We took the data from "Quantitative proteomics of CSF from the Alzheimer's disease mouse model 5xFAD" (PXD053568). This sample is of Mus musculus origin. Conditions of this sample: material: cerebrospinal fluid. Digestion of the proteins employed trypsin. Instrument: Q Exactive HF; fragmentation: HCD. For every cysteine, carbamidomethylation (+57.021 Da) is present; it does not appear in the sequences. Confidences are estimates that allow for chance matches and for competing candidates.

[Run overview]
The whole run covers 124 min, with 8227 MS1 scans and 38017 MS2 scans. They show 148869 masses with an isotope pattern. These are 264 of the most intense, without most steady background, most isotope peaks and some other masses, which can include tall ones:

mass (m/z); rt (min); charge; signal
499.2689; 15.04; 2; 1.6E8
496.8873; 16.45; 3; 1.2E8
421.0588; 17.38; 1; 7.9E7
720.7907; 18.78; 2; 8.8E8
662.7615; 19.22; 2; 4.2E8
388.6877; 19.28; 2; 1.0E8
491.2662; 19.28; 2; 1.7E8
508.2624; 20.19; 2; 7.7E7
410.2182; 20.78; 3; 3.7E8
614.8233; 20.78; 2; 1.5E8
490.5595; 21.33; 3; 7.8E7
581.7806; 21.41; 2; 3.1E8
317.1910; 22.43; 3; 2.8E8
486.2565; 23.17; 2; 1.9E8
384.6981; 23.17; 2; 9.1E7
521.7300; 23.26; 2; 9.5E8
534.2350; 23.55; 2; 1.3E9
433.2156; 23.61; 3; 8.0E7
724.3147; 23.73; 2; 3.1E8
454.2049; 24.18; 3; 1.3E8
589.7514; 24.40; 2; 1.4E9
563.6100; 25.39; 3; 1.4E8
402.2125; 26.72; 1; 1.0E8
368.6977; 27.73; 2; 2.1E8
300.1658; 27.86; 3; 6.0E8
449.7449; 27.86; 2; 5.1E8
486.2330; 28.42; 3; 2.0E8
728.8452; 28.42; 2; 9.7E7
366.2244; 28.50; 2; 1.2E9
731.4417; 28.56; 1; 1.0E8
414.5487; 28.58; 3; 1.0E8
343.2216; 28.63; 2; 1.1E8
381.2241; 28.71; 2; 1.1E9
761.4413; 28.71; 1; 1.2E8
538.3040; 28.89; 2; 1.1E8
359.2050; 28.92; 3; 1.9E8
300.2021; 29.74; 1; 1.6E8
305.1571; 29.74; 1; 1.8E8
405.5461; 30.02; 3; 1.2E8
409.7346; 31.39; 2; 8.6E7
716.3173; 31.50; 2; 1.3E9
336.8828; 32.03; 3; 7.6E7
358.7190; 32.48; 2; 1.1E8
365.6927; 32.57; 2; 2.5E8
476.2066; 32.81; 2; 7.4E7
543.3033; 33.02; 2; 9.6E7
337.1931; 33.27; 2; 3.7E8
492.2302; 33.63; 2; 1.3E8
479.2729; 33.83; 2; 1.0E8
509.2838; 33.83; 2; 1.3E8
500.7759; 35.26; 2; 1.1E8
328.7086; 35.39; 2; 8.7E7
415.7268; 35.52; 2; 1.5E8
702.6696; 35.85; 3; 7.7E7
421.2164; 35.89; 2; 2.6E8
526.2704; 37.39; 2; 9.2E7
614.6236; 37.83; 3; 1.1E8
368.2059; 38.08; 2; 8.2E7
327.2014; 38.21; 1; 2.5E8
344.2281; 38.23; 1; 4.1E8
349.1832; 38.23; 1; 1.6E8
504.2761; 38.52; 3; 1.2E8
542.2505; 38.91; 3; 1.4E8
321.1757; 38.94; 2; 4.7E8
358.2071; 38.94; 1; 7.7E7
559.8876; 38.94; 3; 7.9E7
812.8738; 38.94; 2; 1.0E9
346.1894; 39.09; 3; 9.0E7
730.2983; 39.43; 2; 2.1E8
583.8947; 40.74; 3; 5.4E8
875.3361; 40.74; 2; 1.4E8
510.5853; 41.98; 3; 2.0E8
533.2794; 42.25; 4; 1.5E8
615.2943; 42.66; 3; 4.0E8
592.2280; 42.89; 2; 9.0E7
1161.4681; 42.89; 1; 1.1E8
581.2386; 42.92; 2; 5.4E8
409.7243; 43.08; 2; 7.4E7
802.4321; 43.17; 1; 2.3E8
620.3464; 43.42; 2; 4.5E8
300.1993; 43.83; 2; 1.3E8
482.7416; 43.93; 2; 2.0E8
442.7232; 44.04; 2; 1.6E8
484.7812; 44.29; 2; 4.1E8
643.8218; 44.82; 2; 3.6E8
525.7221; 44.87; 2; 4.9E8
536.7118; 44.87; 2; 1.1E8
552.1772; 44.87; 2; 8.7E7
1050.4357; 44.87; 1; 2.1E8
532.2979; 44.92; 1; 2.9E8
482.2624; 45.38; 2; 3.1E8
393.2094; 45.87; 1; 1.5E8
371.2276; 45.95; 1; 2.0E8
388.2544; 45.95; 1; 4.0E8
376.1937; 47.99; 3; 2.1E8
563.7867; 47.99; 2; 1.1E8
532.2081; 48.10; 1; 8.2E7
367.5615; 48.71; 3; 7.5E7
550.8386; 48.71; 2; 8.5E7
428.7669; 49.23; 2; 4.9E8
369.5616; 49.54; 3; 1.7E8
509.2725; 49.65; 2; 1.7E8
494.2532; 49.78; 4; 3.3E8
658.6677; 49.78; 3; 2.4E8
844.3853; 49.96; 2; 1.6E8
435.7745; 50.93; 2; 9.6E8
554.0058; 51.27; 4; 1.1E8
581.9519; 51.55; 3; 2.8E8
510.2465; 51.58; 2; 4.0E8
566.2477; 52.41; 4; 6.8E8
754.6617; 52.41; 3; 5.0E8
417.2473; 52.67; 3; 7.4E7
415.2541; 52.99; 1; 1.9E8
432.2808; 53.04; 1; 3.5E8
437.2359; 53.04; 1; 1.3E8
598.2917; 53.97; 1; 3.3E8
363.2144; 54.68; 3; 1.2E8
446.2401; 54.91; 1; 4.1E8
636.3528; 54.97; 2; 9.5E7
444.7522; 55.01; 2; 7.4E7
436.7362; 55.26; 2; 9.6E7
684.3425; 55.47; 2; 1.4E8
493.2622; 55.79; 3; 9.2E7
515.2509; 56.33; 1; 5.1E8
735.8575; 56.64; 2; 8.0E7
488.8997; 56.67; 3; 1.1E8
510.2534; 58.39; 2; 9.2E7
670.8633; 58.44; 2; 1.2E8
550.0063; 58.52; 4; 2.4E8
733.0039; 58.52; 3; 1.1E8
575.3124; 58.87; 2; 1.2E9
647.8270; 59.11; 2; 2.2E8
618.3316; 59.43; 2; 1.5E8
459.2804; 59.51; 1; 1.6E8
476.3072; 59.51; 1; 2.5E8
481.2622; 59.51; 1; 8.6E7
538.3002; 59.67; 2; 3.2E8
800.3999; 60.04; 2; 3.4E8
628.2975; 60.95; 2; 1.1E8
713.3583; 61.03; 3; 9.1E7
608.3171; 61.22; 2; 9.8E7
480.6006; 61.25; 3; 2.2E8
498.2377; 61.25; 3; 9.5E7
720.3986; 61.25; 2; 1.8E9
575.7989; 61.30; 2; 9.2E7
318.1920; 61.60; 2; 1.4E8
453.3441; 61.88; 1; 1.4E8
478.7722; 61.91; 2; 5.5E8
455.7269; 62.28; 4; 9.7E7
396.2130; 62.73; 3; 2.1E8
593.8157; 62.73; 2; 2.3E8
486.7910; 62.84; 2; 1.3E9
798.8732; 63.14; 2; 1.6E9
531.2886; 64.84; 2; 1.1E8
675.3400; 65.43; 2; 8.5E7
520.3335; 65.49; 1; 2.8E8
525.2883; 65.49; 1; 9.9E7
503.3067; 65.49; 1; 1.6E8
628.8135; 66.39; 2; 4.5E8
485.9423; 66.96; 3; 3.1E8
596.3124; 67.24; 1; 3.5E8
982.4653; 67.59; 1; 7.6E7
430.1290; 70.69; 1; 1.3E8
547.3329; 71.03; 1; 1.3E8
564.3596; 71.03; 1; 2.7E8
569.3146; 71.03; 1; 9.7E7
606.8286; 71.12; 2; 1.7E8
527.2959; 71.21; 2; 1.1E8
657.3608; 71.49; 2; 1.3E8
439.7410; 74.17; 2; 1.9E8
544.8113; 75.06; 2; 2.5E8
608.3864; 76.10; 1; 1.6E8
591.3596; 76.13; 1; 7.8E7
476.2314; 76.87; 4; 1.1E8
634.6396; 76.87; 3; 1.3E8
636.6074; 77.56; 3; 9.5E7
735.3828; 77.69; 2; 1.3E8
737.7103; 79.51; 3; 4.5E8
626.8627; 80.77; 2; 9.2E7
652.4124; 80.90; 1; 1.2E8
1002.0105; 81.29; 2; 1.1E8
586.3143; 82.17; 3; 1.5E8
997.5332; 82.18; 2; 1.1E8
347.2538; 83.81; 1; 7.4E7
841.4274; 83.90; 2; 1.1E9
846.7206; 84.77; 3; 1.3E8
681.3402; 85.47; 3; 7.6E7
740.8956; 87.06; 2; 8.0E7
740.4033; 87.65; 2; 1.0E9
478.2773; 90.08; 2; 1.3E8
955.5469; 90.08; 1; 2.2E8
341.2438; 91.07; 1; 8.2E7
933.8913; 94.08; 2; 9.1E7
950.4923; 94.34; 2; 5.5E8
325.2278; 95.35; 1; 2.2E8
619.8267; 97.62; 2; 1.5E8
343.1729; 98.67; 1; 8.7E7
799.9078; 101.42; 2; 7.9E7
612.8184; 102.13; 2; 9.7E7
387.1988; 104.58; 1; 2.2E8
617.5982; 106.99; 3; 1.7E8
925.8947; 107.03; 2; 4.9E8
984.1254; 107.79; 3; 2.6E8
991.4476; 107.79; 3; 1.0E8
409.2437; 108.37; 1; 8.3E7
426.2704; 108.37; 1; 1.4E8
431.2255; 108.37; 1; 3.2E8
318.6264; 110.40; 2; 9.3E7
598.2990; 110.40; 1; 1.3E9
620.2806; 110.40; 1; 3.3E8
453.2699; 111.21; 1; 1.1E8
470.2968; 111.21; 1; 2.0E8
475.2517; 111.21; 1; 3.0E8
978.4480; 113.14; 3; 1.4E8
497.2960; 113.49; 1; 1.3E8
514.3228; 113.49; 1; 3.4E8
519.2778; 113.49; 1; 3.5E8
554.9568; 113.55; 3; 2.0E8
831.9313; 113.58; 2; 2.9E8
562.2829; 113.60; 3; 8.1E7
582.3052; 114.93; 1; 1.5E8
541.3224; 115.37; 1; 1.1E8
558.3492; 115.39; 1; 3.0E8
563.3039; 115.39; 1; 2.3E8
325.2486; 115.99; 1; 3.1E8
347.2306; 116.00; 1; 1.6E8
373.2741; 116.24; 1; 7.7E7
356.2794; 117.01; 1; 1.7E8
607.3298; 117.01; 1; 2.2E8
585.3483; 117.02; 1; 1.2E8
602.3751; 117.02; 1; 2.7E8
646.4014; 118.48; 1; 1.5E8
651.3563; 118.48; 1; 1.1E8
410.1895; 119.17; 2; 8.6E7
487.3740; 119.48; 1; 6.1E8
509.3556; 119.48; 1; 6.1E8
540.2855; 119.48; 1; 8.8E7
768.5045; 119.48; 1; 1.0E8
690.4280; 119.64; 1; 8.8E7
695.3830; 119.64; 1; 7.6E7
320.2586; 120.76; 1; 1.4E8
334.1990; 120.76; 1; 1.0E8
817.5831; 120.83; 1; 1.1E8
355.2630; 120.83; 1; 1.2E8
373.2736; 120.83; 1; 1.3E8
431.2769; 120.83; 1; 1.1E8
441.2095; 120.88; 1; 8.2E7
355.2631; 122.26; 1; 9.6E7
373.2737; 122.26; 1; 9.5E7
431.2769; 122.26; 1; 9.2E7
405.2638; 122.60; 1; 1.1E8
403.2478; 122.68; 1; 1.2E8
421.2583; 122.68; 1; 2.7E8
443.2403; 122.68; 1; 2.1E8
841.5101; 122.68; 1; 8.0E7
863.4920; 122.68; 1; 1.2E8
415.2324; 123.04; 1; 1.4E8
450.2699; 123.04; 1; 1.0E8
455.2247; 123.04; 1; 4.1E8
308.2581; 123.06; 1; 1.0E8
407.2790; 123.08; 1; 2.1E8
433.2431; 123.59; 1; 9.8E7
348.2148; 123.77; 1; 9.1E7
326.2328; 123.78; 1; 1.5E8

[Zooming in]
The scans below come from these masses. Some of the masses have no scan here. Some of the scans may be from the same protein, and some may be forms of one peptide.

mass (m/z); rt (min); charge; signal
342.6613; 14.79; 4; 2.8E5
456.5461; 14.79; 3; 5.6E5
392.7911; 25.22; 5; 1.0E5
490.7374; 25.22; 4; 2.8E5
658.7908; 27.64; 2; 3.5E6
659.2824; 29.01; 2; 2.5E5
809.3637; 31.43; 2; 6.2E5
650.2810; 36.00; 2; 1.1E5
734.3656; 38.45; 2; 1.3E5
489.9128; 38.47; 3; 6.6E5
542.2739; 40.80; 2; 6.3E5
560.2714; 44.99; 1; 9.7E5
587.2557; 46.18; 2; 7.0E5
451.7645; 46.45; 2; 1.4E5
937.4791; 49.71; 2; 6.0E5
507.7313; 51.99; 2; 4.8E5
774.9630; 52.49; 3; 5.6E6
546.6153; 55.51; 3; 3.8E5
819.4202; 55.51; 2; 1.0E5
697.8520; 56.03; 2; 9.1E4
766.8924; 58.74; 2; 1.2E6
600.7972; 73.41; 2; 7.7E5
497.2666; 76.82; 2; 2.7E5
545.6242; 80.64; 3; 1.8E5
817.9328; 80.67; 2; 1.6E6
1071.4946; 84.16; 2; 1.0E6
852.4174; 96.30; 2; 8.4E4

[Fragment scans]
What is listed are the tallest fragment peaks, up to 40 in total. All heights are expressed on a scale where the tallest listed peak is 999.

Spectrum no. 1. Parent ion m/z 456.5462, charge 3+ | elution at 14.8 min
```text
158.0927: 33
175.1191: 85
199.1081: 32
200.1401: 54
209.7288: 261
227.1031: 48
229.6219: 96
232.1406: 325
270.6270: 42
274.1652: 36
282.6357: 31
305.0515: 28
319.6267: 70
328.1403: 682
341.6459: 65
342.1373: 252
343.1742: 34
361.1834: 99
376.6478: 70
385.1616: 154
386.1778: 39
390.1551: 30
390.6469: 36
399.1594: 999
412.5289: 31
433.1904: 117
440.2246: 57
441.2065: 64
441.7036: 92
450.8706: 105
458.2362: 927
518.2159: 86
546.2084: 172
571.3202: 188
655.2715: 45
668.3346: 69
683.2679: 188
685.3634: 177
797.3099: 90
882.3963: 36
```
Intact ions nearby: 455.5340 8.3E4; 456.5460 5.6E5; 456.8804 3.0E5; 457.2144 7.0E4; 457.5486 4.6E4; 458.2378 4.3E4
Interpreted peaks: b6^2+ = 399.16; y4 = 458.24; y2 = 232.14; b5^2+ = 342.14; y5 = 571.32; b5 = 683.27; y6 = 685.36; b4 = 546.21; parent-17^3+ = 450.87; y3 = 361.18; y4^2+ = 229.62; b6 = 797.31; a4 = 518.22; y1 = 175.12; y6-17 = 668.33; y4-17 = 441.21; y4-18 = 440.22; internal PE = 227.10; a5 = 655.27; b3 = 386.18; b6-17^2+ = 390.65; y3-18 = 343.17; y1-17 = 158.09; internal PE-28 = 199.11; b6-18^2+ = 390.16
Peptide candidates:
* DRNCHNLPEGR	99%
Protein: Scrapie-responsive protein 1 (Scrg1, O88745)

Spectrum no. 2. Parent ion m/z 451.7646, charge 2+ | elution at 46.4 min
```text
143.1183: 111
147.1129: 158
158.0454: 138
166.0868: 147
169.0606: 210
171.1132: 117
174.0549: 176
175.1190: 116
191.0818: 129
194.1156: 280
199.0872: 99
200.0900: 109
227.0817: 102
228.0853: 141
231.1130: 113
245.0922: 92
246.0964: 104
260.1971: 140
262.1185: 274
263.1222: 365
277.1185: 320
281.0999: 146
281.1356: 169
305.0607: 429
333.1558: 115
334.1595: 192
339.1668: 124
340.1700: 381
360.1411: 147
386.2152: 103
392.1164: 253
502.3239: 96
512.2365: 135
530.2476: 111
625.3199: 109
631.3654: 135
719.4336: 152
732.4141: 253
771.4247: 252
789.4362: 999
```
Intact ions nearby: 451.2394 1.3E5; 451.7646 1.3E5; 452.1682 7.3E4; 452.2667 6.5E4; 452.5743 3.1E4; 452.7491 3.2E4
Interpreted peaks: y7 = 789.44; y6 = 732.41; y7-18 = 771.42; y1 = 147.11; internal TEE = 360.14; y2 = 260.20; b5-18 = 512.24; y5 = 631.37; b2 = 171.11; b5 = 530.25; a2 = 143.12; b6-18 = 625.32; y7-18^2+ = 386.22; y4 = 502.32
Peptide candidates:
* IGTEEIIK	99%
Protein: Receptor-type tyrosine-protein phosphatase zeta (Ptprz1, B9EKR1)

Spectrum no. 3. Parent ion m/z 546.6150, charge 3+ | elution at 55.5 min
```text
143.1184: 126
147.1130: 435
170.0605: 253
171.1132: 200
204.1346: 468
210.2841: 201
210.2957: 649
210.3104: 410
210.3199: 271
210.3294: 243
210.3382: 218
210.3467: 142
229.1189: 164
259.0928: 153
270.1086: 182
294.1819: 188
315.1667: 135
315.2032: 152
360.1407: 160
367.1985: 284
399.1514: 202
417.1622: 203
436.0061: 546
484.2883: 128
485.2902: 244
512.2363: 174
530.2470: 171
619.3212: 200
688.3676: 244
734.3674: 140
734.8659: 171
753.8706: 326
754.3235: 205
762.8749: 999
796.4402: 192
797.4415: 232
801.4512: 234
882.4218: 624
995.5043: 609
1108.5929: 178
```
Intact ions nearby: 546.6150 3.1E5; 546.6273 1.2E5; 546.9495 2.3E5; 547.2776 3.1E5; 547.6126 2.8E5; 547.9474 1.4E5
Against scan 2, this peptide measures about 735.31 Da heavier. Recurring here: that scan's b2, b5 and y1. Moved by the same mass: that scan's y2 to 995.50 (y8 here).
Interpreted peaks: y13^2+ = 762.87; y7 = 882.42; y8 = 995.50; y2 = 204.13; y1 = 147.11; y13-18^2+ = 753.87; y3 = 367.20; y6 = 754.32; internal GTEE = 417.16; y10^2+ = 619.32; b2 = 171.11; y9 = 1108.59; b5-18 = 512.24; y12^2+ 13C = 734.87; b5 = 530.25; internal TEE = 360.14; internal EE = 259.09; y12^2+ = 734.37; a2 = 143.12
Peptide candidates:
* IGTEEIIKEEEYGK	99%
Protein: Receptor-type tyrosine-protein phosphatase zeta (Ptprz1, B9EKR1)

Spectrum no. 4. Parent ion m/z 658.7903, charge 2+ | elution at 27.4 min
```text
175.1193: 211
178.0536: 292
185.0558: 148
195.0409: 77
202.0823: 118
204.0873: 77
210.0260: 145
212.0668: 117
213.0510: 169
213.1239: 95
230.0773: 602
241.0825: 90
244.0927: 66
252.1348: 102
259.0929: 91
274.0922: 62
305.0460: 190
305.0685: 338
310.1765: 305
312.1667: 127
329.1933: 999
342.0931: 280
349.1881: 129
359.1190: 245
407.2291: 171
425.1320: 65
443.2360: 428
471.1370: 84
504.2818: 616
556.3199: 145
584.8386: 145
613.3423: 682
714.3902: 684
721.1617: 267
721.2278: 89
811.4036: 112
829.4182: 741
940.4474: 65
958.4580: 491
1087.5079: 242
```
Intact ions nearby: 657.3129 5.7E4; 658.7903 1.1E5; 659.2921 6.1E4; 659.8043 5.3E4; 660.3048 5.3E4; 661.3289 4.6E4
Interpreted peaks: y3 = 329.19; y8 = 829.42; y7 = 714.39; y6 = 613.34; b2 = 230.08; y9 = 958.46; y4 = 443.24; b3-17 = 342.09; b3 = 359.12; y10 = 1087.51; y1 = 175.12; b2-17 = 213.05; y5 = 556.32; y7-17^2+ = 349.19; y3-17 = 312.17; a2 = 202.08; b2-18 = 212.07; y8-18 = 811.40; internal EE = 259.09; internal EE-18 = 241.08; b4-17 = 471.14; internal NE = 244.09; y9-18 = 940.45
Peptide candidates:
* DNEEDTGLNPGR	99%
Protein: Receptor-type tyrosine-protein phosphatase zeta (Ptprz1, B9EKR1)

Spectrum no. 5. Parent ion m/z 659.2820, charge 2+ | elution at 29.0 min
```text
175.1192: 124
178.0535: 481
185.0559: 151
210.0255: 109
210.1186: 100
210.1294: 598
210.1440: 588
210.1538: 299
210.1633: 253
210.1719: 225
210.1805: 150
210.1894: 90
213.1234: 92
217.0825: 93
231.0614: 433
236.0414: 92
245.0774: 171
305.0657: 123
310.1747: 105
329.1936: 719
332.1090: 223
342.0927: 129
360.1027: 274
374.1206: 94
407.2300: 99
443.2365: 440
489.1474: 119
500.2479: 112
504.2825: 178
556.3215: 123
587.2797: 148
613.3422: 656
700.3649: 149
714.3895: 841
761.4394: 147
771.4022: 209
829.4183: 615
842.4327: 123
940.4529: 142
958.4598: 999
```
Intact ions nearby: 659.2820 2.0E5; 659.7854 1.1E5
Against scan 4, the neutral mass is about 0.98 Da heavier. Recurring here: that scan's y1, y3, y4, y5, y6, y7, y8 and y9. Moved by the same mass: that scan's b2 to 231.06, b3 to 360.10.
Interpreted peaks: y9 = 958.46; y7 = 714.39; y3 = 329.19; y6 = 613.34; y8 = 829.42; y4 = 443.24; b2 = 231.06; b3 = 360.10; a3 = 332.11; internal N[Deamidated]E = 245.08; y9-18 = 940.45; b3-18 = 342.09; y1 = 175.12; y5 = 556.32; b4 = 489.15; internal N[Deamidated]EE = 374.12; internal DT = 217.08
Peptide candidates:
* DN[Deamidated]EEDTGLNPGR	98%
Protein: Receptor-type tyrosine-protein phosphatase zeta (Ptprz1, B9EKR1)

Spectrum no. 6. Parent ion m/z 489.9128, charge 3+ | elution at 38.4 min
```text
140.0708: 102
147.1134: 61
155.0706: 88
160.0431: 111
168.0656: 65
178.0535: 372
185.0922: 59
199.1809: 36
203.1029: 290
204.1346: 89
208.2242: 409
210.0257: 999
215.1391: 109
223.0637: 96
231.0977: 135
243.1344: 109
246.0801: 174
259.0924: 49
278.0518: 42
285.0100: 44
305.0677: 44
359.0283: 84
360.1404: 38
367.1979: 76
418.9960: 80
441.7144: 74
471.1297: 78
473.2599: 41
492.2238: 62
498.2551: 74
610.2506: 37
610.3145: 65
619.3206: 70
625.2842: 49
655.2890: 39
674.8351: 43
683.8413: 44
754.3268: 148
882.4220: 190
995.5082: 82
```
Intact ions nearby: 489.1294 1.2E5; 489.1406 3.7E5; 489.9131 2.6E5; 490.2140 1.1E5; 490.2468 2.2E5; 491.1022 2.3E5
Against scan 3, this peptide measures about 170.11 Da lighter. Recurring here: scan 3's y1, y2, y3, y6, y7, y8 and y10^2+. Moved by the same mass: that scan's b5 to 360.14 (b3 here).
Interpreted peaks: a2 = 203.10; y7 = 882.42; y6 = 754.33; b2 = 231.10; y2 = 204.13; y8 = 995.51; y3 = 367.20; y7^2+ = 441.71; y8^2+ = 498.26; y10^2+ = 619.32; y10-18^2+ = 610.31; y1 = 147.11; y5 = 625.28; y11^2+ = 683.84; y11-18^2+ = 674.84; b3 = 360.14
Peptide candidates:
* TEEIIKEEEYGK	99%
Protein: Receptor-type tyrosine-protein phosphatase zeta (Ptprz1, B9EKR1)

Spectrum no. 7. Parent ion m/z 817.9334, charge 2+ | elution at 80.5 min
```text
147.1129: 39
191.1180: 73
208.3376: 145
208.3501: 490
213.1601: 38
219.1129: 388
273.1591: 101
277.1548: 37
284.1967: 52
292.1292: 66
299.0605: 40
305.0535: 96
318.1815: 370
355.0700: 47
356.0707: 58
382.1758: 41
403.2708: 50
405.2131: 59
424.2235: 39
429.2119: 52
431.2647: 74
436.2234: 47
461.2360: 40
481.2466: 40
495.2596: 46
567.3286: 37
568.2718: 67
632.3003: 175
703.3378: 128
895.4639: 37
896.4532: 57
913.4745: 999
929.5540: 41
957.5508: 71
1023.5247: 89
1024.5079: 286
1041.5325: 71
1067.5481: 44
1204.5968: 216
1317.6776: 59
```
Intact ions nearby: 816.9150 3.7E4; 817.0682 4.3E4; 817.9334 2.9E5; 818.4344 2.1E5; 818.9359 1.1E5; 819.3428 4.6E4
Interpreted peaks: y9 = 913.47; b2 = 219.11; b3 = 318.18; y10-17 = 1024.51; y11 = 1204.60; y6 = 632.30; y7 = 703.34; y10-18 = 1023.52; b4 = 431.26; a2 = 191.12; y10 = 1041.53; internal PLAGND = 568.27; internal YQ = 292.13; internal LYQ = 405.21; y12 = 1317.68; y9-17 = 896.45; internal AVL = 284.20; a4 = 403.27; y4 = 461.24; y1 = 147.11; internal VL = 213.16; internal LY = 277.15; y9-18 = 895.46
Peptide candidates:
* FAVLYQPLAGNDQAK	99%
Protein: Receptor-type tyrosine-protein phosphatase zeta (Ptprz1, B9EKR1)

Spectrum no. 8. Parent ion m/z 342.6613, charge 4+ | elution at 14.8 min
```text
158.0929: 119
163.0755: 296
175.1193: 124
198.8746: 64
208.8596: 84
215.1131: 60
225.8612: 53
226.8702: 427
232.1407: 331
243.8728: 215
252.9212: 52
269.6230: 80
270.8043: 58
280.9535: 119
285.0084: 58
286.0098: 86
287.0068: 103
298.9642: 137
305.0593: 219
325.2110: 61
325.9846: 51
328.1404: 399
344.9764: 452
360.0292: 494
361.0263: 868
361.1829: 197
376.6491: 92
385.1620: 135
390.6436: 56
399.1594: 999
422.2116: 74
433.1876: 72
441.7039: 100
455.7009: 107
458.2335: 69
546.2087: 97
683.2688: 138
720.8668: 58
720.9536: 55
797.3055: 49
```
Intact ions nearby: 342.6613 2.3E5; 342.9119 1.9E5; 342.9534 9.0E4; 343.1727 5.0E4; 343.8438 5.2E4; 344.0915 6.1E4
Same neutral mass as scan 1, at another charge and at about the same time. Recurring here: that scan's b4, b5, b6, b6^2+, y1, y2, y3 and y4.
Interpreted peaks: b6^2+ = 399.16; y2 = 232.14; y3 = 361.18; b5 = 683.27; y1 = 175.12; y1-17 = 158.09; b7^2+ = 455.70; b4 = 546.21; y4 = 458.23; y2-17 = 215.11; b6-17^2+ = 390.64; b6 = 797.31
Peptide candidates:
* DRNCHNLPEGR	99%
Protein: Scrapie-responsive protein 1 (Scrg1, O88745)

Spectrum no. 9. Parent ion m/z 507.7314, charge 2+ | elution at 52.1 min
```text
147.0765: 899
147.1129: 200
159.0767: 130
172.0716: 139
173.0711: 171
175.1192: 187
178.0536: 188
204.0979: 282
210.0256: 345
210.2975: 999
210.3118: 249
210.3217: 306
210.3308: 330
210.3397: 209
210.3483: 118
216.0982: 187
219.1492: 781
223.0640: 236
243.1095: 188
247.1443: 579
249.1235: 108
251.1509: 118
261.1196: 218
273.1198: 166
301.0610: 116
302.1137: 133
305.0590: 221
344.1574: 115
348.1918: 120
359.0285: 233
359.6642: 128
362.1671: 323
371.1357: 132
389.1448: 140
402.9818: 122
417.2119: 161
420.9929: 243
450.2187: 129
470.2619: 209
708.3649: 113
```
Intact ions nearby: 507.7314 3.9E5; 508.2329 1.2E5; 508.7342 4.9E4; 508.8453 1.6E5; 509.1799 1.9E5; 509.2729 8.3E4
Interpreted peaks: none made
Peptide candidates: not identified

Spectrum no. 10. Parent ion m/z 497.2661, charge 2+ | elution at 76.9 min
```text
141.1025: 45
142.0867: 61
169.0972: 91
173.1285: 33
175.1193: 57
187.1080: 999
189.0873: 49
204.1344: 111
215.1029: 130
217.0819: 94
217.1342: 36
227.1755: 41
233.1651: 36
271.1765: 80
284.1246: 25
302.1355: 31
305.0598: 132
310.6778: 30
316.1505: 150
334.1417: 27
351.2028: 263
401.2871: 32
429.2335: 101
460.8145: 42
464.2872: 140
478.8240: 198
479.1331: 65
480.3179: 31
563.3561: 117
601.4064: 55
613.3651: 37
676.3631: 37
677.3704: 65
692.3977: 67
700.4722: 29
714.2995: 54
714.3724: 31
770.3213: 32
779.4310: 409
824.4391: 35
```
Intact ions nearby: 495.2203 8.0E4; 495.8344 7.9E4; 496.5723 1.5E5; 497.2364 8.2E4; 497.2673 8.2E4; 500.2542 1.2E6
Interpreted peaks: a2 = 187.11; y7 = 779.43; y3 = 351.20; internal VSE = 316.15; y4 = 464.29; b2 = 215.10; y5 = 563.36; y2 = 204.13; internal SEVL = 429.23; internal SE = 217.08; y6 = 692.40; internal SE-28 = 189.09; b3 = 302.14; b3-18 = 284.12
Peptide candidates:
* DVSEVLFGK	99%
Protein: Arylsulfatase G (Arsg, Q3TYD4)

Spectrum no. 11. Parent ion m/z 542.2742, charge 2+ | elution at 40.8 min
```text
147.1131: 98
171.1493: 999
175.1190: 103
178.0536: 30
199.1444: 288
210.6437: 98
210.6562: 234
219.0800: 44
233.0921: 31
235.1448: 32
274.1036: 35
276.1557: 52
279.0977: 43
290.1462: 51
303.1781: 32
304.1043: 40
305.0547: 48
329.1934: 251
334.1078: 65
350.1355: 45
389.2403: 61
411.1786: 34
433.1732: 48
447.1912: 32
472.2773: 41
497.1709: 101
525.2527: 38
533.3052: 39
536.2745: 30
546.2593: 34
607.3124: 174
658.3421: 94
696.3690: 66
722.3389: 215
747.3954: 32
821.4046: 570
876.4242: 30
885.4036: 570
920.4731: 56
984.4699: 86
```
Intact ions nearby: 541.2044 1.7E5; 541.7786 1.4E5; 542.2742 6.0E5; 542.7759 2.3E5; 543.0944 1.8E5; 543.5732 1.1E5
Interpreted peaks: a2 = 171.15; y7 = 885.40; y7-64 = 821.40; b2 = 199.14; y6 = 722.34; y5 = 607.31; internal YDAM[Oxidation] = 497.17; y1 = 147.11; y6-64 = 658.34; y8 = 984.47; internal DAM[Oxidation] = 334.11; y3 = 389.24; y8-64 = 920.47; y2 = 276.16; internal YDA = 350.14; internal AM[Oxidation] = 219.08; internal YD = 279.10; y4-64 = 472.28; internal DAM[Oxidation]I = 447.19; y4 = 536.27
Peptide candidates:
* VVYDAM[Oxidation]IEK	99%
Protein: Receptor-type tyrosine-protein phosphatase zeta (Ptprz1, B9EKR1)

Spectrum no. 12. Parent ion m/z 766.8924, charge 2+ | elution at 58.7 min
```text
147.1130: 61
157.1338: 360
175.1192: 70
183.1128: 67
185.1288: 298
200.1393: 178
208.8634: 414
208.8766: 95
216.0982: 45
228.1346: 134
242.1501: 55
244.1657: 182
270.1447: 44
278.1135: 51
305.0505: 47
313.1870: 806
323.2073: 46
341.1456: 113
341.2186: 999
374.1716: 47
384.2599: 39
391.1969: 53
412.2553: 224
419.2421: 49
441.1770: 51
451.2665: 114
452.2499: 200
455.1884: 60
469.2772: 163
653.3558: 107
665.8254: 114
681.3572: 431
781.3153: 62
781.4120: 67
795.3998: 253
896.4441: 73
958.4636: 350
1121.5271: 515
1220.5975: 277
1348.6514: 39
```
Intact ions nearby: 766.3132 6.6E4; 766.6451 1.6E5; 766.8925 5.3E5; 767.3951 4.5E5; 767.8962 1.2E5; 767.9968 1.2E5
Interpreted peaks: y3 = 341.22; b3 = 313.19; y9 = 1121.53; y6 = 681.36; a2 = 157.13; y8 = 958.46; b2 = 185.13; y10 = 1220.60; y7 = 795.40; b4 = 412.26; y4-17 = 452.25; y2 = 244.17; internal QV-28 = 200.14; y4 = 469.28; internal QV = 228.13; y4-18 = 451.27; y11-18^2+ = 665.83; internal PDQ = 341.15; y1 = 147.11; internal NPDQ = 455.19; internal IQ = 242.15; internal QVY = 391.20; internal YN = 278.11; internal YYN = 441.18; y3-18 = 323.21; a4 = 384.26; y11 = 1348.65
Peptide candidates:
* AIQVYYNPDQPPK	99%
Protein: Fibrinogen gamma chain (Fgg, Q8VCM7)

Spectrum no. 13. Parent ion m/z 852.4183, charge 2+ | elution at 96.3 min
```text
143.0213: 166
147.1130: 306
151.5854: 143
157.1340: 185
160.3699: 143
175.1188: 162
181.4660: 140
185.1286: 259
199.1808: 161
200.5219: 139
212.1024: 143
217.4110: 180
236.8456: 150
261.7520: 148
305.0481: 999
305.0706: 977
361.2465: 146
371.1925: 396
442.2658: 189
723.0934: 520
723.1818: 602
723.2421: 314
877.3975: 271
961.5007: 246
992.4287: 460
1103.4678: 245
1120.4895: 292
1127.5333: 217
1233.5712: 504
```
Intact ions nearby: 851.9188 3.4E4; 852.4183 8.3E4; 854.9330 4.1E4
Interpreted peaks: y11 = 1233.57; y9 = 992.43; b4 = 371.19; y10 = 1120.49; y8 = 877.40; b2 = 185.13; y10-17 = 1103.47; a2 = 157.13; y1 = 175.12
Peptide candidates:
* ALADVLQDIADDNSSR isolated at M+1	90%
Protein: Arylsulfatase G (Arsg, Q3TYD4)

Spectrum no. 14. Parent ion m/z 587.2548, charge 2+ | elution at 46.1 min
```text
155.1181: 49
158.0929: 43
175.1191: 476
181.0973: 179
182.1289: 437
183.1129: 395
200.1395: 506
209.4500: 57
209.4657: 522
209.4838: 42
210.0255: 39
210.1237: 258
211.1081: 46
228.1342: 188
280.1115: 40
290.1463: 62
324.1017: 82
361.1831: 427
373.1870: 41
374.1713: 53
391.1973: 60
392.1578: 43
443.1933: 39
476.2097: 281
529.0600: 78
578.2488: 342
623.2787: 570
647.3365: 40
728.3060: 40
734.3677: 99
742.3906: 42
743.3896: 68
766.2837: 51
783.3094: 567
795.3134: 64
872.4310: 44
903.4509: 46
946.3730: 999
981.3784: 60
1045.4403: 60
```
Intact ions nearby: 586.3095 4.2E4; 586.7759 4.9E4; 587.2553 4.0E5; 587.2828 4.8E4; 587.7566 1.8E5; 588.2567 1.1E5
Interpreted peaks: y7 = 946.37; y5 = 623.28; y6 = 783.31; a2 = 200.14; y1 = 175.12; y3 = 361.18; parent-18^2+ = 578.25; y4 = 476.21; b2-18 = 210.12; b2 = 228.13; internal YC = 324.10; b6-18 = 795.31; y2 = 290.15; b3 = 391.20; b8-18 = 981.38; y8 = 1045.44; b3-17 = 374.17; y6-17 = 766.28; b2-17 = 211.11; y1-17 = 158.09; y6^2+ = 392.16; b3-18 = 373.19
Peptide candidates:
* QVYCFDADR	99%
Protein: Receptor-type tyrosine-protein phosphatase zeta (Ptprz1, B9EKR1)

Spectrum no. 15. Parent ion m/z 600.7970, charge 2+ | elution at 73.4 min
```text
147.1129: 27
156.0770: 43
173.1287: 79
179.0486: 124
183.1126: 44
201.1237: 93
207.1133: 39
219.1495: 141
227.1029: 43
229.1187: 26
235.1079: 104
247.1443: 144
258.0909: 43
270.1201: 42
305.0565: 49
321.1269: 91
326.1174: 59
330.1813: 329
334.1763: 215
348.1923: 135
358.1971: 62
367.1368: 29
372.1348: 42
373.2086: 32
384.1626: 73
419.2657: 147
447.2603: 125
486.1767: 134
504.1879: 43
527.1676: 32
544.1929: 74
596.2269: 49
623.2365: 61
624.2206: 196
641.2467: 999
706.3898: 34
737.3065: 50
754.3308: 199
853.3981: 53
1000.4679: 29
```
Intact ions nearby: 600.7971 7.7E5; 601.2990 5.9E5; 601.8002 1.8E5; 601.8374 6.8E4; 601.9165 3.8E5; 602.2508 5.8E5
Interpreted peaks: y5 = 641.25; b3-18 = 330.18; internal SFV = 334.18; y6 = 754.33; y5-17 = 624.22; a4 = 419.27; internal FV = 247.14; internal FV-28 = 219.15; b3 = 348.19; internal PCNN = 486.18; b4 = 447.26; internal SF = 235.11; b2 = 201.12; y5^2+ = 321.13; a2 = 173.13; y4 = 544.19; y3 = 384.16; y7 = 853.40; y6-17 = 737.31; b2-18 = 183.11; y1 = 156.08; internal PC = 258.09; internal PCN = 372.13; y2 = 270.12; internal SF-28 = 207.11; y4-17 = 527.17; y8 = 1000.47; y3-17 = 367.14
Peptide candidates:
* ISFVIPCNNH	99%
Protein: Scrapie-responsive protein 1 (Scrg1, O88745)

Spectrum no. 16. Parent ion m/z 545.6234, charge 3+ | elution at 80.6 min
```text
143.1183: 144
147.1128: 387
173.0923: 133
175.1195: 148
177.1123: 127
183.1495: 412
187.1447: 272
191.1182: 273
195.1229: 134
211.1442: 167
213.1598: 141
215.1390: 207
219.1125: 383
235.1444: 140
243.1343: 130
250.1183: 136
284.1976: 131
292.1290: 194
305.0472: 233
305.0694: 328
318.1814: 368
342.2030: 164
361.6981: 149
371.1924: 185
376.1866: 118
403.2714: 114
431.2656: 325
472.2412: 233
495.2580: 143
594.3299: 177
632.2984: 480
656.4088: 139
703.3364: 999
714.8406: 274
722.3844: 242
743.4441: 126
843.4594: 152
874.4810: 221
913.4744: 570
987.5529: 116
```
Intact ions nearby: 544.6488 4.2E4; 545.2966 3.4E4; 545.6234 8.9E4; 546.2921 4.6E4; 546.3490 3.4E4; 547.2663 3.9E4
Same neutral mass as scan 7, at another charge and at about the same time. Shared peaks include that scan's b2, b3, b4, y1, y6, y7 and y9.
Interpreted peaks: y7 = 703.34; y9 = 913.47; y6 = 632.30; internal PL-28 = 183.15; y1 = 147.11; b2 = 219.11; b3 = 318.18; b4 = 431.27; a2 = 191.12; b6 = 722.38; internal YQ = 292.13; b5 = 594.33; internal PL = 211.14; internal VL = 213.16; internal AVL = 284.20; a4 = 403.27
Peptide candidates:
* FAVLYQPLAGNDQAK	99%
Protein: Receptor-type tyrosine-protein phosphatase zeta (Ptprz1, B9EKR1)

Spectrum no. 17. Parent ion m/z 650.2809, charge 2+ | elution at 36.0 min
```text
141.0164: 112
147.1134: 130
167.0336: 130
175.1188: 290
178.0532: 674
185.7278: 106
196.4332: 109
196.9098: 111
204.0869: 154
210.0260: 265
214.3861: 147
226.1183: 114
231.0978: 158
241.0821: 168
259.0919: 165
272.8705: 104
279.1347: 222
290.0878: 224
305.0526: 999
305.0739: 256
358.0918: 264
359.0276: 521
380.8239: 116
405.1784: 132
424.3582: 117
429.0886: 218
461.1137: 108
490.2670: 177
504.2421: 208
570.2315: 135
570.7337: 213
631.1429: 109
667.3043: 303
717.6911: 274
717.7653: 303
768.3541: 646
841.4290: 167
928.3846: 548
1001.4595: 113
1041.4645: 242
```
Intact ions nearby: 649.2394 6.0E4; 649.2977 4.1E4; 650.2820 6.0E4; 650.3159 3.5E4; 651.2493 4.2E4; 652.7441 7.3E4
Interpreted peaks: y6 = 768.35; y7 = 928.38; y5 = 667.30; y1 = 175.12; y8 = 1041.46; y4 = 504.24; b2-18 = 241.08; b2 = 259.09; a2 = 231.10
Peptide candidates:
* EEICTYEEAR	99%
Protein: Proline rich Gla (G-carboxyglutamic acid) 1 (Prrg1, A2BFE8)

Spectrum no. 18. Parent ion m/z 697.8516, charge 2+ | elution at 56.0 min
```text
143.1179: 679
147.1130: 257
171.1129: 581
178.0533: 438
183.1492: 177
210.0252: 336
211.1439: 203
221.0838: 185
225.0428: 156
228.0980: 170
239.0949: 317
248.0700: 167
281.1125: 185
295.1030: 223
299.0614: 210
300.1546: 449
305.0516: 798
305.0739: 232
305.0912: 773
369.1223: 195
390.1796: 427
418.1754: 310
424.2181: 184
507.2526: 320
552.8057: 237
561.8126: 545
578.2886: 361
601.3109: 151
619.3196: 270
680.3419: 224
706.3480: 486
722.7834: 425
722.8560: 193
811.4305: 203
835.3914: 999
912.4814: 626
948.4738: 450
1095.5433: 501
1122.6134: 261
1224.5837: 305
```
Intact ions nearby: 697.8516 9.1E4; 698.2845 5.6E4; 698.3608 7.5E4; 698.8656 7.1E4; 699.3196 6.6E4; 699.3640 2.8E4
Interpreted peaks: y8 = 835.39; a2 = 143.12; b2 = 171.11; y10 = 1095.54; y7 = 706.35; y9 = 948.47; b3 = 300.15; y6 = 578.29; y5 = 507.25; y11 = 1224.58
Peptide candidates:
* AVEFIEQASTSGR	99%
Protein: Arylsulfatase G (Arsg, Q3TYD4)

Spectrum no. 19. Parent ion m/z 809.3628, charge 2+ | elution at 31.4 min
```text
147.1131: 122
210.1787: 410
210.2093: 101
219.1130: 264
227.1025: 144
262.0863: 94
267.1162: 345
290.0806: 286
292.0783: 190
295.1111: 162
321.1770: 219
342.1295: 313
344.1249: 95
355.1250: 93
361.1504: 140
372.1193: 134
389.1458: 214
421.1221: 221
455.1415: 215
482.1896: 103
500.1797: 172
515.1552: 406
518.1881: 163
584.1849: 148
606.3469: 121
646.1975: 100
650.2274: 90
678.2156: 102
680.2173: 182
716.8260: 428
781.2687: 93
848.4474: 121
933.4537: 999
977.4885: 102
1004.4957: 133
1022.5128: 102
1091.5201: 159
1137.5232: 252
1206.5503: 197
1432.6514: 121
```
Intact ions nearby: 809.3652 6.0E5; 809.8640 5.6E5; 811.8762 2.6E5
Interpreted peaks: y9 = 933.45; y14^2+ = 716.83; internal PED = 342.13; y12 = 1206.55; y11 = 1091.52; y10 = 1004.50; y1 = 147.11; y14 = 1432.65
Peptide candidates:
* NAPEDSAPSGSEESLK	90%
Protein: Receptor-type tyrosine-protein phosphatase zeta (Ptprz1, B9EKR1)

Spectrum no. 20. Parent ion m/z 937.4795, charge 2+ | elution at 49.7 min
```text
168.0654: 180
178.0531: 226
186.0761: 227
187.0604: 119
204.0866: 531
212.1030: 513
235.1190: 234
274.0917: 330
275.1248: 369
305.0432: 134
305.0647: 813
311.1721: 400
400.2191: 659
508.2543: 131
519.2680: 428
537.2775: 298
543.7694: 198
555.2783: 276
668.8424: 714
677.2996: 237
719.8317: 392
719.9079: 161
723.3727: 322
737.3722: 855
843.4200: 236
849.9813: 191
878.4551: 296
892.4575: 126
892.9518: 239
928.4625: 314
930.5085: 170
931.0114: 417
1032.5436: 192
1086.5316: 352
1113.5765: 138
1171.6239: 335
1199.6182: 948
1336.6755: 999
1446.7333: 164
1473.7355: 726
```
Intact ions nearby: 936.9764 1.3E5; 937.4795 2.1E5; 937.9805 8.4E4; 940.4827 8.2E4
Interpreted peaks: none made
Peptide candidates: unidentified

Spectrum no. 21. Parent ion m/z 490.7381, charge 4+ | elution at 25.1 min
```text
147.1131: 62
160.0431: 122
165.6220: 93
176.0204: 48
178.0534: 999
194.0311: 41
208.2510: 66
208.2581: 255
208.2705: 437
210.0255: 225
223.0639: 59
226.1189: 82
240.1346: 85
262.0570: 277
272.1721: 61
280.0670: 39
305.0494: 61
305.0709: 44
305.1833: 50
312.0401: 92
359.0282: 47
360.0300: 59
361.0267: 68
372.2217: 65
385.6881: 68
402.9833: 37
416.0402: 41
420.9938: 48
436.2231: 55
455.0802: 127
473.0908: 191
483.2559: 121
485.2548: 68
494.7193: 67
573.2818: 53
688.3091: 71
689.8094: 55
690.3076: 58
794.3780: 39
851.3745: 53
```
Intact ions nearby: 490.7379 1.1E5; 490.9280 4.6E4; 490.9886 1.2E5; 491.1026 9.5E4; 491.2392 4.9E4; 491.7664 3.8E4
Interpreted peaks: b4 = 483.26; b2-18 = 240.13; y6 = 688.31; y8^2+ = 494.72; y1 = 147.11; y12^2+ 13C = 690.31; y4 = 436.22; y12^2+ = 689.81; y5 = 573.28; y7 = 851.37; y3 = 305.18
Peptide candidates:
* KEPQVSTTTHYN[Deamidated]HMGTK	99%
Protein: Receptor-type tyrosine-protein phosphatase zeta (Ptprz1, B9EKR1)

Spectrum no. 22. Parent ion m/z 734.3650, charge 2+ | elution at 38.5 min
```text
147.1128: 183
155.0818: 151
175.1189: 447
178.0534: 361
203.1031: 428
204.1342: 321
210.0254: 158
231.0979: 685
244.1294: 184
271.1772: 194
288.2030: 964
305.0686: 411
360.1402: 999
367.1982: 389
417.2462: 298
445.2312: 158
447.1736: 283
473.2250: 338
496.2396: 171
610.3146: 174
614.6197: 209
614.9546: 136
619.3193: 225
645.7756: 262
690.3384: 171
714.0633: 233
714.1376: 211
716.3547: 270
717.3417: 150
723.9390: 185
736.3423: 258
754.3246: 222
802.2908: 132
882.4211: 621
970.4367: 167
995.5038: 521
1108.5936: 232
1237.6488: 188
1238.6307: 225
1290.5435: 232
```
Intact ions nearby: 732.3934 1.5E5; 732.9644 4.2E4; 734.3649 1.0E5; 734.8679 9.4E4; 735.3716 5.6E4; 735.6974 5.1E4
The same neutral mass as scan 6, at another charge and at about the same time. The peaks in common include that scan's b3, y1, y2, y3, y6, y7, y8 and y10^2+.
Interpreted peaks: b3 = 360.14; b2 = 231.10; y7 = 882.42; y8 = 995.50; a2 = 203.10; y3 = 367.20; b4 = 473.23; y2 = 204.13; y9 = 1108.59; y10^2+ = 619.32; y6 = 754.32; y1 = 147.11; y10-18^2+ = 610.31; y4 = 496.24; a4 = 445.23
Peptide candidates:
* TEEIIKEEEYGK	99%
Protein: Receptor-type tyrosine-protein phosphatase zeta (Ptprz1, B9EKR1)

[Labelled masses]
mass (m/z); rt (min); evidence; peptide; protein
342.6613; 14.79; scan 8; DRNCHNLPEGR; Scrg1
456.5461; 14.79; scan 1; DRNCHNLPEGR; Scrg1
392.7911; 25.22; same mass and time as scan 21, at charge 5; KEPQVSTTTHYN[Deamidated]HMGTK; Ptprz1
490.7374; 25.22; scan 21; KEPQVSTTTHYN[Deamidated]HMGTK; Ptprz1
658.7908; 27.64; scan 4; DNEEDTGLNPGR; Ptprz1
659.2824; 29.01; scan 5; DN[Deamidated]EEDTGLNPGR; Ptprz1
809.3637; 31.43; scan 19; NAPEDSAPSGSEESLK; Ptprz1
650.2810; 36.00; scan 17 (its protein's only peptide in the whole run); EEICTYEEAR; Prrg1 (rests on one peptide)
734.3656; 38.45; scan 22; TEEIIKEEEYGK; Ptprz1
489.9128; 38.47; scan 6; TEEIIKEEEYGK; Ptprz1
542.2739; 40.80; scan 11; VVYDAM[Oxidation]IEK; Ptprz1
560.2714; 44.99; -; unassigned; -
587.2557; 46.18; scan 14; QVYCFDADR; Ptprz1
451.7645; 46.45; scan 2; IGTEEIIK; Ptprz1
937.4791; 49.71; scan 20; unassigned; -
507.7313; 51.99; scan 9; unassigned; -
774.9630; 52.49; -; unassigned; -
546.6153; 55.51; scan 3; IGTEEIIKEEEYGK; Ptprz1
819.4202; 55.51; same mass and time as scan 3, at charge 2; IGTEEIIKEEEYGK; Ptprz1
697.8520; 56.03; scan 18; AVEFIEQASTSGR; Arsg
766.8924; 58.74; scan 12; AIQVYYNPDQPPK; Fgg
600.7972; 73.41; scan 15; ISFVIPCNNH; Scrg1
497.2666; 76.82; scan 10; DVSEVLFGK; Arsg
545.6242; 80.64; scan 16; FAVLYQPLAGNDQAK; Ptprz1
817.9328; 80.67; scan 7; FAVLYQPLAGNDQAK; Ptprz1
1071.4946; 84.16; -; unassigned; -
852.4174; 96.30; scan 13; ALADVLQDIADDNSSR isolated at M+1; Arsg

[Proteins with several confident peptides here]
- Scans 1, 8 and 15: 2 peptides of Scrapie-responsive protein 1 (Scrg1, O88745). These scans cover residues 35-45 and 89-98 of its 98 residues.
- Scans 2, 3, 4, 5, 6, 7, 11, 14, 16, 19, 21 and 22: 9 peptides of Receptor-type tyrosine-protein phosphatase zeta (Ptprz1, B9EKR1). These scans cover residues 154-162, 337-360, 422-447, 457-473 and 637-652 of its 2312 residues.
- Scans 10, 13 and 18: 3 peptides of Arylsulfatase G (Arsg, Q3TYD4). These scans cover residues 227-239, 390-398 and 485-500 of its 525 residues.